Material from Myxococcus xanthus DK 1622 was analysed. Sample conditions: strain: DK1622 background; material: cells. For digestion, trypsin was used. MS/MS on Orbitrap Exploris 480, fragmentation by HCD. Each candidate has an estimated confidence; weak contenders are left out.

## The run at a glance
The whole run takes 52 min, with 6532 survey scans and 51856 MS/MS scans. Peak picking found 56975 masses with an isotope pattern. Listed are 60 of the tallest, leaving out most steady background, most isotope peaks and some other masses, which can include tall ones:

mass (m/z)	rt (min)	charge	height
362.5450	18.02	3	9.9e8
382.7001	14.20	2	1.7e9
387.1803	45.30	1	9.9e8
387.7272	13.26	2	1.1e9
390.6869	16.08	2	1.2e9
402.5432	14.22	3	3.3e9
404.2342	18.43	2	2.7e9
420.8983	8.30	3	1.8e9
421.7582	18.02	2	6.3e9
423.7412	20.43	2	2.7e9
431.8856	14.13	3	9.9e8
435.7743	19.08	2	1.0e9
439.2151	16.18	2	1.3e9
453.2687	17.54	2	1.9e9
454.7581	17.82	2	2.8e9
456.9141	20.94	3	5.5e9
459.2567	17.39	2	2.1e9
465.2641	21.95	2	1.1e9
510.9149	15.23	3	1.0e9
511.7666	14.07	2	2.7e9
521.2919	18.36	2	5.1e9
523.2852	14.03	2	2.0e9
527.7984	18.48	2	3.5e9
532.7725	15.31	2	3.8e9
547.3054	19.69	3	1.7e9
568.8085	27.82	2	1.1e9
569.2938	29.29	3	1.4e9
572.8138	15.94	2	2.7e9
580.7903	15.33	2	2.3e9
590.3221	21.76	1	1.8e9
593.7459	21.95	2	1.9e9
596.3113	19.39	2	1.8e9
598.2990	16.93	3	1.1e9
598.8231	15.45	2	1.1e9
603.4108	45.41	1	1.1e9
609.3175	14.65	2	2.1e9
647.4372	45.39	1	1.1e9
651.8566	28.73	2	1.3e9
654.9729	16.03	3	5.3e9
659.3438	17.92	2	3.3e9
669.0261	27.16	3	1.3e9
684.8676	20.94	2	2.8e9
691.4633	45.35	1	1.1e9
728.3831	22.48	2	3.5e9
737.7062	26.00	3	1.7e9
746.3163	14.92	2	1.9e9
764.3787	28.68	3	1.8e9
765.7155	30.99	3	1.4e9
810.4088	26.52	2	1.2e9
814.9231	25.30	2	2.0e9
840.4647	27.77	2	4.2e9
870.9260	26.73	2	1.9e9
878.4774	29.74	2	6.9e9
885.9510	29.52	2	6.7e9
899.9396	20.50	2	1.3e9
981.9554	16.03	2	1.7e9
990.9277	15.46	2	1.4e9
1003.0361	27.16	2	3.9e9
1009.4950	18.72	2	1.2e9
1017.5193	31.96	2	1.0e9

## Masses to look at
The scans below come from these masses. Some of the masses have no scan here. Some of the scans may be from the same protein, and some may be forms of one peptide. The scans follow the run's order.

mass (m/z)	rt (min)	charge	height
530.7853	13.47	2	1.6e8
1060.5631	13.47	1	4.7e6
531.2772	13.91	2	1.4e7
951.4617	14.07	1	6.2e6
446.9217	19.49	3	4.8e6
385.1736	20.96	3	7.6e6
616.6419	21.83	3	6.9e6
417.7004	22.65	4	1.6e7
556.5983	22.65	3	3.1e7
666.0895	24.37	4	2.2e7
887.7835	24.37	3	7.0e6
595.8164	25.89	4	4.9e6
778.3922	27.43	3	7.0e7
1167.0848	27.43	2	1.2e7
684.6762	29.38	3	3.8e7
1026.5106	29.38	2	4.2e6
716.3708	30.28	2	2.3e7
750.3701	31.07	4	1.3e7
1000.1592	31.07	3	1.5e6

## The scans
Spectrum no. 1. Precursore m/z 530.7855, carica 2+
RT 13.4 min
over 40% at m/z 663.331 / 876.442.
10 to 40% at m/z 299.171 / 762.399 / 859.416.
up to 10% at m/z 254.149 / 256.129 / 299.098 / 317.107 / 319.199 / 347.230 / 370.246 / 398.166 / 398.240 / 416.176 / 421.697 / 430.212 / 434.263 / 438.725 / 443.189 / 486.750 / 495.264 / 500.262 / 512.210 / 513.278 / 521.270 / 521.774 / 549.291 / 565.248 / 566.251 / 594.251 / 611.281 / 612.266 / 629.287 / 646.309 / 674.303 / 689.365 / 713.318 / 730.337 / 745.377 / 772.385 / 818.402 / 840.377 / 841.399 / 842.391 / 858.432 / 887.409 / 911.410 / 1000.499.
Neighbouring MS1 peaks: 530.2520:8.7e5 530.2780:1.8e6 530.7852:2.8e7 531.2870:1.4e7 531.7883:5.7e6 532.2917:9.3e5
Best match: AINVNDSVTK
Certainty: firm, 99%
Explained peaks: 299.098 [int. NDS-H2O] | 299.171 [b3] | 317.107 [int. NDS] | 347.230 [y3] | 370.246 [a4] | 398.240 [b4] | 416.176 [int. VNDS] | 430.212 [y8-NH3++] | 434.263 [y4] | 438.725 [y8++] | 443.189 [int. NVND] | 486.750 [y9-NH3++] | 495.264 [y9++] | 549.291 [y5] | 646.309 [y6-NH3] | 663.331 [y6] | 745.377 [y7-NH3] | 762.399 [y7] | 858.432 [y8-H2O] | 859.416 [y8-NH3] | 876.442 [y8]

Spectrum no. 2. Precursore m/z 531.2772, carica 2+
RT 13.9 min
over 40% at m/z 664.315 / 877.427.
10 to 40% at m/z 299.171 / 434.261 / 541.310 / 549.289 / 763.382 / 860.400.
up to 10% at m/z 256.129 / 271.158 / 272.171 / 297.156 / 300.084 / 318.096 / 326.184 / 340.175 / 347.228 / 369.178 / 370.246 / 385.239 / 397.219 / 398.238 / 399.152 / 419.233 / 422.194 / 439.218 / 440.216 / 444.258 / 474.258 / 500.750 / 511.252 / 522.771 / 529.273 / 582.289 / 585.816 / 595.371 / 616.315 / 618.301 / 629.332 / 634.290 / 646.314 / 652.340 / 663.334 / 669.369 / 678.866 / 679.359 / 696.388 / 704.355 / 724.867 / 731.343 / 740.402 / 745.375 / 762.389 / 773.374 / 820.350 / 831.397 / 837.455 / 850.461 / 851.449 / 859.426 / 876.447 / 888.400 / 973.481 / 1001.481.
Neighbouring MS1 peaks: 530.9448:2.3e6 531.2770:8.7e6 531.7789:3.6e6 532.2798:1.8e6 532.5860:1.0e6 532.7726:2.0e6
Against scan 1, this peptide measures about 0.98 Da heavier. Recurring here: scan 1's b3, b4, y3, y4 and y5. Moved by the same mass, divided by the ion's charge: scan 1's y6 to 664.315, y7 to 763.382, y8 to 877.427, y8++ to 439.218.
Best match: AINVN(deam)DSVTK
Certainty: firm, 99%
Explained peaks: 299.171 [b3] | 300.084 [int. N(deam)DS-H2O] | 318.096 [int. N(deam)DS] | 347.228 [y3] | 370.246 [a4] | 398.238 [b4] | 434.261 [y4] | 439.218 [y8++] | 522.771 [precursor-NH3++] | 549.289 [y5] | 664.315 [y6] | 745.375 [y7-H2O] | 763.382 [y7] | 859.426 [y8-H2O] | 860.400 [y8-NH3] | 877.427 [y8] | 973.481 [y9-NH3]

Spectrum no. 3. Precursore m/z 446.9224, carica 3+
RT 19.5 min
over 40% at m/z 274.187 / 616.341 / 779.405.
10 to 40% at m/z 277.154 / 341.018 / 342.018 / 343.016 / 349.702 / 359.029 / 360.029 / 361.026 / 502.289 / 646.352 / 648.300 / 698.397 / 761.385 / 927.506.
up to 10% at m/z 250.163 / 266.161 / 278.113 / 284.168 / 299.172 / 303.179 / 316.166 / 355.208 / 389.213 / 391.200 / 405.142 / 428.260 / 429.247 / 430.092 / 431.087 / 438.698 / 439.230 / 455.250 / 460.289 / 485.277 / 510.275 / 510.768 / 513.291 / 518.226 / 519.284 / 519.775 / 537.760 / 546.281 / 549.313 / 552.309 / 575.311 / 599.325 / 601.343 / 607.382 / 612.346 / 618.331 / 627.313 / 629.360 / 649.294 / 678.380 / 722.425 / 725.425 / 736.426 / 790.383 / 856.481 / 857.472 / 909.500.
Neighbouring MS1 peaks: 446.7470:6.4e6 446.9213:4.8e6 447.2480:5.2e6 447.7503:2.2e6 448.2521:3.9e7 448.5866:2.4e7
Best match: ALVQAGTPVFAHK
Certainty: good, 85%
Also possible: none of these [speculative, 15%]
Explained peaks: 266.161 [y2-H2O] | 284.168 [y2] | 349.702 [y6++] | 355.208 [y3] | 455.250 [y9-H2O++] | 519.284 [y10-H2O++] | 519.775 [y10-NH3++] | 601.343 [y5] | 698.397 [y6] | 909.500 [y9-H2O] | 927.506 [y9]

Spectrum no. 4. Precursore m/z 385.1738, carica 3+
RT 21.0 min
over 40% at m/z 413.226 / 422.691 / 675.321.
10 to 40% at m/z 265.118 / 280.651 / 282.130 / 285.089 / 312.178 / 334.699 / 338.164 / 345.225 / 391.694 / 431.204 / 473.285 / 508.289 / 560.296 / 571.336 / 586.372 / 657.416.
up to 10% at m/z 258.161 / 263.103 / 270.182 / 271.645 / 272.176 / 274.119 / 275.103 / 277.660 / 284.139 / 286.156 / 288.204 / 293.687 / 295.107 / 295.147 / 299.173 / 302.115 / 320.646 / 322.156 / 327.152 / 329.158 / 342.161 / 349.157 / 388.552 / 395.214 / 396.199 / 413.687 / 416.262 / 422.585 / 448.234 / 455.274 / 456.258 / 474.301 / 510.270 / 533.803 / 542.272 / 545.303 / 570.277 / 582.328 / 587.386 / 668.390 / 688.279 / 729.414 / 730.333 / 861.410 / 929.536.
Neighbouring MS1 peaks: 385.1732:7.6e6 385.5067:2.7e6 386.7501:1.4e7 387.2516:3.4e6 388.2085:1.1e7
Best match: EYWDFTHR
Certainty: firm, 99%
Explained peaks: 263.103 [int. DF] | 265.118 [a2] | 271.645 [y4-H2O++] | 274.119 [int. WD-CO] | 275.103 [b2-H2O] | 280.651 [y4++] | 302.115 [int. WD] | 312.178 [y2] | 329.158 [y5-H2O++] | 338.164 [y5++] | 342.161 [y7+++] | 395.214 [y3-H2O] | 396.199 [y3-NH3] | 413.226 [y3] | 422.691 [y6-NH3++] | 431.204 [y6++] | 560.296 [y4] | 675.321 [y5]

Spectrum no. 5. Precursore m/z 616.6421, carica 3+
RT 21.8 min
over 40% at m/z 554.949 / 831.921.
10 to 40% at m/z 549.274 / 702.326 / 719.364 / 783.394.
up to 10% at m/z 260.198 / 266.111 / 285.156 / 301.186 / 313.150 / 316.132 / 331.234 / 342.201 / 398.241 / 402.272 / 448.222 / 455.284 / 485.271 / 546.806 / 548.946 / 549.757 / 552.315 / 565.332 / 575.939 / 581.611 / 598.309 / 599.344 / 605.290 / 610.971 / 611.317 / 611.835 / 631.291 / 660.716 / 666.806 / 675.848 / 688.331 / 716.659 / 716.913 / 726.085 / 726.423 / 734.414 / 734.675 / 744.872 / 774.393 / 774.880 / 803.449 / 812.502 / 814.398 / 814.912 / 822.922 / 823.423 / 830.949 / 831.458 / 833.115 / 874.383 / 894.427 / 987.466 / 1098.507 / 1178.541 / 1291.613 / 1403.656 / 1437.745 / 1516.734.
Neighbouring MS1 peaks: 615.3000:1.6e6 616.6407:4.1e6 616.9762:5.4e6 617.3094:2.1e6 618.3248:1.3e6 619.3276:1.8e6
Best match: ANPQSEEERELYAAIK
Certainty: firm, 99%
Explained peaks: 260.198 [y2] | 266.111 [b3-NH3] | 313.150 [int. PQS] | 331.234 [y3] | 402.272 [y4] | 546.806 [y9++] | 554.949 [y14+++] | 565.332 [y5] | 610.971 [precursor-NH3+++] | 675.848 [y11++] | 719.364 [y12++] | 774.393 [y13-H2O++] | 774.880 [y13-NH3++] | 783.394 [y13++] | 822.922 [y14-H2O++] | 823.423 [y14-H2O++ 13C] | 831.921 [y14++]

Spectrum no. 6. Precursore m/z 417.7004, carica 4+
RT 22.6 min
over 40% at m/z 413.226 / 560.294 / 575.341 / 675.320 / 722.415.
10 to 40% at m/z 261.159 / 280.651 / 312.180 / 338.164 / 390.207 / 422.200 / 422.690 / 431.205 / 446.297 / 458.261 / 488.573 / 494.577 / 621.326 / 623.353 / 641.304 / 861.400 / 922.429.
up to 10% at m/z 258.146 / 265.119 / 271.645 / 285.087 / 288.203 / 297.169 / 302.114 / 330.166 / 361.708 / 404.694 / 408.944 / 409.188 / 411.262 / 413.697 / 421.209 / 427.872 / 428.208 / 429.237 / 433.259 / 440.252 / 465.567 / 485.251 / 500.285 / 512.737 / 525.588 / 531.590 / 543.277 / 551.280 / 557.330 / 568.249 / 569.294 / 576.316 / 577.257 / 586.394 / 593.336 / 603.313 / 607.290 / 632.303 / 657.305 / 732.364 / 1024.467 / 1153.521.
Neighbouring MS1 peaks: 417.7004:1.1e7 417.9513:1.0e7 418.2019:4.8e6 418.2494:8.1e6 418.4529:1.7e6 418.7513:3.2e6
Relative to scan 4, the neutral mass is about 514.27 Da heavier. Recurring here: that scan's y2, y3, y4, y4++, y5, y5++ and y6++.
Best match: GESLKEYWDFTHR
Certainty: firm, 99%
Explained peaks: 258.146 [b5++] | 271.645 [y4-H2O++] | 280.651 [y4++] | 302.114 [int. WD] | 312.180 [y2] | 330.166 [int. ESL] | 338.164 [y5++] | 413.226 [y3] | 421.209 [int. KEY] | 422.200 [y6-H2O++] | 422.690 [y6-NH3++] | 427.872 [y9+++] | 431.205 [y6++] | 458.261 [int. ESLK] | 465.567 [y10+++] | 494.577 [y11+++] | 512.737 [y7++] | 560.294 [y4] | 568.249 [y8-H2O++] | 577.257 [y8++] | 607.290 [int. KEYW] | 632.303 [y9-H2O++] | 641.304 [y9++] | 657.305 [y5-H2O] | 675.320 [y5] | 732.364 [y11-H2O++] | 861.400 [y6] | 1024.467 [y7]

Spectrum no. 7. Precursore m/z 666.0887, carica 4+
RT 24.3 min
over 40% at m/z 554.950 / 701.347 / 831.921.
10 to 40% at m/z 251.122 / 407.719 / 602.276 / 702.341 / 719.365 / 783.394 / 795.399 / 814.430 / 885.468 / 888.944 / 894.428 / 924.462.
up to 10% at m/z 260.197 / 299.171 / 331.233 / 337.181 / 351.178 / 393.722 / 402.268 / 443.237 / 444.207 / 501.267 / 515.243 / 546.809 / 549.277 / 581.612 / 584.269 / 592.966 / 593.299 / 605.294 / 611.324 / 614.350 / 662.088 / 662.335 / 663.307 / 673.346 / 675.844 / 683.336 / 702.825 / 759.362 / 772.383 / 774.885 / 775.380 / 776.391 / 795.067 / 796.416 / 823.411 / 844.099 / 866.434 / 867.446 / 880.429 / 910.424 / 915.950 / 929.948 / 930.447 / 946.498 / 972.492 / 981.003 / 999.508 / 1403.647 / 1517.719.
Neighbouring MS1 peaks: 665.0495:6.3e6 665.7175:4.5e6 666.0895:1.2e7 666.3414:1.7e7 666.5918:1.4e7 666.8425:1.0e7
Compared with scan 5, this peptide measures about 813.42 Da heavier. Recurring here: scan 5's y3, y4, y9++, y11++, y12++, y13++, y14++ and y14+++.
Best match: AEKDASVLANPQSEEERELYAAIK
Certainty: firm, 99%
Explained peaks: 260.197 [y2] | 299.171 [int. LAN] | 331.233 [y3] | 351.178 [b7++] | 402.268 [y4] | 407.719 [b8++] | 443.237 [b9++] | 444.207 [b4] | 515.243 [b5] | 546.809 [y9++] | 554.950 [y14+++] | 584.269 [b6-H2O] | 592.966 [y15+++] | 593.299 [y15+++ 13C] | 602.276 [b6] | 611.324 [y10++] | 675.844 [y11++] | 683.336 [b7-H2O] | 701.347 [b7] | 719.365 [y12++] | 774.885 [y13-NH3++] | 783.394 [y13++] | 796.416 [b8-H2O] | 814.430 [b8] | 823.411 [y14-NH3++] | 831.921 [y14++] | 867.446 [b9-H2O] | 880.429 [y15-NH3++] | 885.468 [b9] | 888.944 [y15++] | 915.950 [y16-NH3++] | 924.462 [y16++] | 972.492 [y17-NH3++] | 981.003 [y17++] | 999.508 [b10]

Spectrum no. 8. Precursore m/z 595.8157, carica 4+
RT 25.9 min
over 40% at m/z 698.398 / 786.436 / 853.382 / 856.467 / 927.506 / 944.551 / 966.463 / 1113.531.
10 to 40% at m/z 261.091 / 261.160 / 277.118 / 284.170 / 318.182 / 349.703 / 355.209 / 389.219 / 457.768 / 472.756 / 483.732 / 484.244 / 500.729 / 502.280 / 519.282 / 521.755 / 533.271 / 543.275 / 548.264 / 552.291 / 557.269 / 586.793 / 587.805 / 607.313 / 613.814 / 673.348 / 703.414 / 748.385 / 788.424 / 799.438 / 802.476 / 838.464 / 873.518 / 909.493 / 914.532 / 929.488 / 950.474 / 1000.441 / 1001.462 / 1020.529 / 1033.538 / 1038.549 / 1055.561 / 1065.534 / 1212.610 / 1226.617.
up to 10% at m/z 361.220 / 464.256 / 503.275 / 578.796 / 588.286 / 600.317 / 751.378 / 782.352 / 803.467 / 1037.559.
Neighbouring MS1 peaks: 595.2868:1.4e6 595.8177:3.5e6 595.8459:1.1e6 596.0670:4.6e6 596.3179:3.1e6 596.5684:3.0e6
Compared with scan 3, the neutral mass is about 1041.49 Da heavier. Shared peaks include scan 3's y2, y3, y6, y6++ and y9.
Best match: IFSTQDHAAAALVQAGTPVFAHK
Certainty: firm, 99%
Explained peaks: 261.160 [b2] | 284.170 [y2] | 318.182 [int. VFA] | 349.703 [y6++] | 355.209 [y3] | 464.256 [y9++] | 502.280 [y4] | 519.282 [y10-H2O++] | 521.755 [b10++] | 548.264 [b11-H2O++] | 552.291 [int. PVFAH] | 557.269 [b11++] | 613.814 [b12++] | 698.398 [y6] | 799.438 [y7] | 838.464 [y8-H2O] | 856.467 [y8] | 909.493 [y9-H2O] | 927.506 [y9] | 1037.559 [y10-H2O] | 1055.561 [y10] | 1113.531 [b11] | 1226.617 [b12]

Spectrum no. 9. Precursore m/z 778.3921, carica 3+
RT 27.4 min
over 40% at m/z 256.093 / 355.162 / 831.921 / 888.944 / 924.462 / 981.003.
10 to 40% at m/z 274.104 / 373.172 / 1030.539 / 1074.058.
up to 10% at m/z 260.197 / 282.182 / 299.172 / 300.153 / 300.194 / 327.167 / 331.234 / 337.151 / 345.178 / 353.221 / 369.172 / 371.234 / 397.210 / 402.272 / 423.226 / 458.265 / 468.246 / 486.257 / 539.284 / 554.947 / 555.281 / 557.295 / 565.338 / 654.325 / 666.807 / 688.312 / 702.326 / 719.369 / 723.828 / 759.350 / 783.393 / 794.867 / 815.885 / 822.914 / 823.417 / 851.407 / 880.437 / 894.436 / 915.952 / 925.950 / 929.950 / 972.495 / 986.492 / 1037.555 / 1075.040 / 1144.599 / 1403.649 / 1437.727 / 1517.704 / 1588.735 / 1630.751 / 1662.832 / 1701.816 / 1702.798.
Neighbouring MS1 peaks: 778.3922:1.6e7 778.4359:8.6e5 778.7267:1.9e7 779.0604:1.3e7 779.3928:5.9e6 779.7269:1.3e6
Relative to scan 7, this peptide measures about 328.17 Da lighter. Recurring here: scan 7's y3, y4, y12++, y13++, y14++, y15++, y16++ and y17++. Shifted by that mass: that scan's b6 to 274.104 (b3 here), b7 to 373.172 (b4 here), b8 to 486.257 (b5 here), b9 to 557.295 (b6 here).
Best match: DASVLANPQSEEERELYAAIK
Certainty: firm, 99%
Explained peaks: 256.093 [b3-H2O] | 260.197 [y2] | 274.104 [b3] | 282.182 [int. SVL-H2O] | 299.172 [int. LAN] | 300.194 [int. SVL] | 331.234 [y3] | 345.178 [a4] | 355.162 [b4-H2O] | 373.172 [b4] | 402.272 [y4] | 458.265 [a5] | 468.246 [b5-H2O] | 486.257 [b5] | 539.284 [b6-H2O] | 557.295 [b6] | 565.338 [y5] | 719.369 [y12++] | 783.393 [y13++] | 822.914 [y14-H2O++] | 823.417 [y14-H2O++ 13C] | 831.921 [y14++] | 880.437 [y15-NH3++] | 888.944 [y15++] | 915.952 [y16-NH3++] | 924.462 [y16++] | 972.495 [y17-NH3++] | 981.003 [y17++] | 1030.539 [y18++] | 1074.058 [y19++] | 1437.727 [y12] | 1662.832 [y14]

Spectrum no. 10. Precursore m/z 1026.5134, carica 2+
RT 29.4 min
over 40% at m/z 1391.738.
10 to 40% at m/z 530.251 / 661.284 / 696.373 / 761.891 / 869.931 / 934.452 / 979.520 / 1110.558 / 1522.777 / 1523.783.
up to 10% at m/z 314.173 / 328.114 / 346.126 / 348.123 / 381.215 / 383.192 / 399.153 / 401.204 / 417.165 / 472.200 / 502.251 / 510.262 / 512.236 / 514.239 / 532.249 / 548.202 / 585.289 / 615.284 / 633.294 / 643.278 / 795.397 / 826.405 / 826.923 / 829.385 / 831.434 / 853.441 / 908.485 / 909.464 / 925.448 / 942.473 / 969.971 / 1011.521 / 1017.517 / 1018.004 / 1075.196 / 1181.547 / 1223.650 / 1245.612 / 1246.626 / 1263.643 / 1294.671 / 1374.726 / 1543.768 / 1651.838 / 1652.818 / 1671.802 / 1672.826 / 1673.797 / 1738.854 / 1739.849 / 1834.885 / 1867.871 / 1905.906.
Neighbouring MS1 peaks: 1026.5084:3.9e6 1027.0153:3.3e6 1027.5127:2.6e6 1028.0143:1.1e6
Best match: IAESEMPALMAIREEYAK
Certainty: firm, 99%
Explained peaks: 314.173 [b3] | 328.114 [int. ESE-H2O] | 346.126 [int. ESE] | 348.123 [int. SEM] | 381.215 [y3] | 383.192 [b4-H2O] | 401.204 [b4] | 417.165 [int. AESE] | 502.251 [a5] | 510.262 [y4] | 512.236 [b5-H2O] | 530.251 [b5] | 633.294 [a6] | 643.278 [b6-H2O] | 661.284 [b6] | 696.373 [y12++] | 761.891 [y13++] | 795.397 [y6] | 826.405 [y14++] | 829.385 [b8] | 869.931 [y15++] | 908.485 [y7] | 925.448 [y16-H2O++] | 934.452 [y16++] | 942.473 [b9] | 969.971 [y17++] | 979.520 [y8] | 1017.517 [precursor-H2O++] | 1018.004 [precursor-NH3++] | 1110.558 [y9] | 1223.650 [y10] | 1294.671 [y11] | 1374.726 [y12-NH3] | 1391.738 [y12] | 1522.777 [y13] | 1523.783 [y13 13C] | 1651.838 [y14] | 1671.802 [b15] | 1738.854 [y15] | 1739.849 [y15 13C] | 1834.885 [b16] | 1867.871 [y16] | 1905.906 [b17]

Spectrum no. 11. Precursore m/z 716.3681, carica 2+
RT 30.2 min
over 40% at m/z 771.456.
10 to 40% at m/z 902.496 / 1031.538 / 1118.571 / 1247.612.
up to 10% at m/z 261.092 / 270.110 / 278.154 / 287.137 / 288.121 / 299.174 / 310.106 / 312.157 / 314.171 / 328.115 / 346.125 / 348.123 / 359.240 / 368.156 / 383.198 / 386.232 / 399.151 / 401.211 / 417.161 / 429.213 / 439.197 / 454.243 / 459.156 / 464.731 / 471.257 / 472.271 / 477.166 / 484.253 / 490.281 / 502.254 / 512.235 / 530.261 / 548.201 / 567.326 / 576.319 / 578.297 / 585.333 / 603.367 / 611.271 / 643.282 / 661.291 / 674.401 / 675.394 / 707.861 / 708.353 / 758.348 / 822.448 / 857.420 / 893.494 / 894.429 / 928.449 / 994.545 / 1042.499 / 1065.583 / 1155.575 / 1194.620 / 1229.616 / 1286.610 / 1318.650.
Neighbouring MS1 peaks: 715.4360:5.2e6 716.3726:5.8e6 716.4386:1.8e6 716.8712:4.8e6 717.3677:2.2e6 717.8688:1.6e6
Against scan 10, this peptide measures about 620.29 Da lighter. Shared peaks include that scan's b3 and b6. Shifted by that mass, divided by the ion's charge: scan 10's y10 to 603.367 (y5 here), y12 to 771.456 (y7 here), y12++ to 386.232 (y7++ here), y13 to 902.496 (y8 here), y14 to 1031.538 (y9 here).
Best match: IAESEMPALMAIR
Certainty: firm, 99%
Explained peaks: 261.092 [int. EM] | 270.110 [int. AES-H2O] | 288.121 [int. AES] | 314.171 [b3] | 328.115 [int. ESE-H2O] | 346.125 [int. ESE] | 348.123 [int. SEM] | 359.240 [y3] | 386.232 [y7++] | 417.161 [int. AESE] | 472.271 [y4-H2O] | 477.166 [int. ESEM] | 490.281 [y4] | 512.235 [b5-H2O] | 603.367 [y5] | 643.282 [b6-H2O] | 661.291 [b6] | 674.401 [y6] | 707.861 [precursor-NH3++] | 771.456 [y7] | 902.496 [y8] | 1031.538 [y9] | 1118.571 [y10] | 1247.612 [y11] | 1318.650 [y12]

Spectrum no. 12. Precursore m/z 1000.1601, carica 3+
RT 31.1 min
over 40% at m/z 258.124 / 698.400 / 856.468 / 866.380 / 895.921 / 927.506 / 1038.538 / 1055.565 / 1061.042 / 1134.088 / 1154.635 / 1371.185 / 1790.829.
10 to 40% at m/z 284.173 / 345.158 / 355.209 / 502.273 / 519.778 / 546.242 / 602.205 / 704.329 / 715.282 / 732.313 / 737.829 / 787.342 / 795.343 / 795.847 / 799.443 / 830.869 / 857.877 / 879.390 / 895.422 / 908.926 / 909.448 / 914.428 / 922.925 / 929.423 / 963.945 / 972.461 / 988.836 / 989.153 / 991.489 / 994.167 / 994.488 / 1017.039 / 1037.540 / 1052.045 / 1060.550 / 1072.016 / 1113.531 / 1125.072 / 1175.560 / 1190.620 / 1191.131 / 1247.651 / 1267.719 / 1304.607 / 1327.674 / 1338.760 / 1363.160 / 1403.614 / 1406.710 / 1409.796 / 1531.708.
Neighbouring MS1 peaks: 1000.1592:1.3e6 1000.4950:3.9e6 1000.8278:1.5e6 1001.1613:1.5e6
Compared with scan 8, this peptide measures about 618.22 Da heavier. The peaks in common include scan 8's y2, y3, y4, y6, y7, y8, y9 and y10. Moved by the same mass, divided by the ion's charge: scan 8's b2 to 879.390 (b7 here), b10++ to 830.869 (b15++ here), b11++ to 866.380 (b16++ here), b12++ to 922.925 (b17++ here).
Best match: WASC(cam)NIFSTQDHAAAALVQAGTPVFAHK
Certainty: firm, 99%
Explained peaks: 258.124 [b2] | 284.173 [y2] | 345.158 [b3] | 355.209 [y3] | 502.273 [y4] | 519.778 [y10-NH3++] | 602.205 [b5-NH3] | 698.400 [y6] | 715.282 [b6-NH3] | 732.313 [b6] | 795.343 [b14++] | 795.847 [b14++ 13C] | 799.443 [y7] | 830.869 [b15++] | 856.468 [y8] | 857.877 [b16-NH3++] | 866.380 [b16++] | 879.390 [b7] | 922.925 [b17++] | 927.506 [y9] | 963.945 [b18-NH3++] | 972.461 [b18++] | 994.167 [precursor-H2O+++] | 994.488 [precursor-NH3+++] | 1017.039 [y20++] | 1037.540 [y10-H2O] | 1038.538 [y10-NH3] | 1052.045 [y21-NH3++] | 1055.565 [y10] | 1060.550 [y21++] | 1072.016 [b20++] | 1125.072 [y22-H2O++] | 1134.088 [y22++] | 1154.635 [y11] | 1190.620 [y23++] | 1191.131 [y23++ 13C] | 1247.651 [y24++] | 1267.719 [y12] | 1327.674 [y25++] | 1338.760 [y13] | 1371.185 [y26++] | 1406.710 [y27++] | 1409.796 [y14]

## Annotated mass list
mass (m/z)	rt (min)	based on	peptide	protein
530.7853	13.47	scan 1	AINVNDSVTK	ahcY
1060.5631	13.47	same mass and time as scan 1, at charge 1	AINVNDSVTK	ahcY
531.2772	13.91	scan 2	AINVN(deam)DSVTK	ahcY
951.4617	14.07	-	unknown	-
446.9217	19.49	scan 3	ALVQAGTPVFAHK	ahcY
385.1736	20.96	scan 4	EYWDFTHR	ahcY
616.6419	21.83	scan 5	ANPQSEEERELYAAIK	ahcY
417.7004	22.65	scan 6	GESLKEYWDFTHR	ahcY
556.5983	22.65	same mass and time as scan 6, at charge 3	GESLKEYWDFTHR	ahcY
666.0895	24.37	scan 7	AEKDASVLANPQSEEERELYAAIK	ahcY
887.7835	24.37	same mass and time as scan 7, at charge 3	AEKDASVLANPQSEEERELYAAIK	ahcY
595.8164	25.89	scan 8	IFSTQDHAAAALVQAGTPVFAHK	ahcY
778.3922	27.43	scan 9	DASVLANPQSEEERELYAAIK	ahcY
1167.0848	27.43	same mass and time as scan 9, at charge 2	DASVLANPQSEEERELYAAIK	ahcY
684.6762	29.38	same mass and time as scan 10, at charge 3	IAESEMPALMAIREEYAK	ahcY
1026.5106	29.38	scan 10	IAESEMPALMAIREEYAK	ahcY
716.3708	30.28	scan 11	IAESEMPALMAIR	ahcY
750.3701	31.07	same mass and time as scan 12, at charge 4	WASC(cam)NIFSTQDHAAAALVQAGTPVFAHK	ahcY
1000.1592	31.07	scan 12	WASC(cam)NIFSTQDHAAAALVQAGTPVFAHK	ahcY

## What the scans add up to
- Scans 1, 2, 3, 4, 5, 6, 7, 8, 9, 10, 11 and 12: 11 peptides of Adenosylhomocysteinase (ahcY, Q1CY84). These scans cover residues 29-46, 81-121, 155-178 and 222-231 of its 476 residues.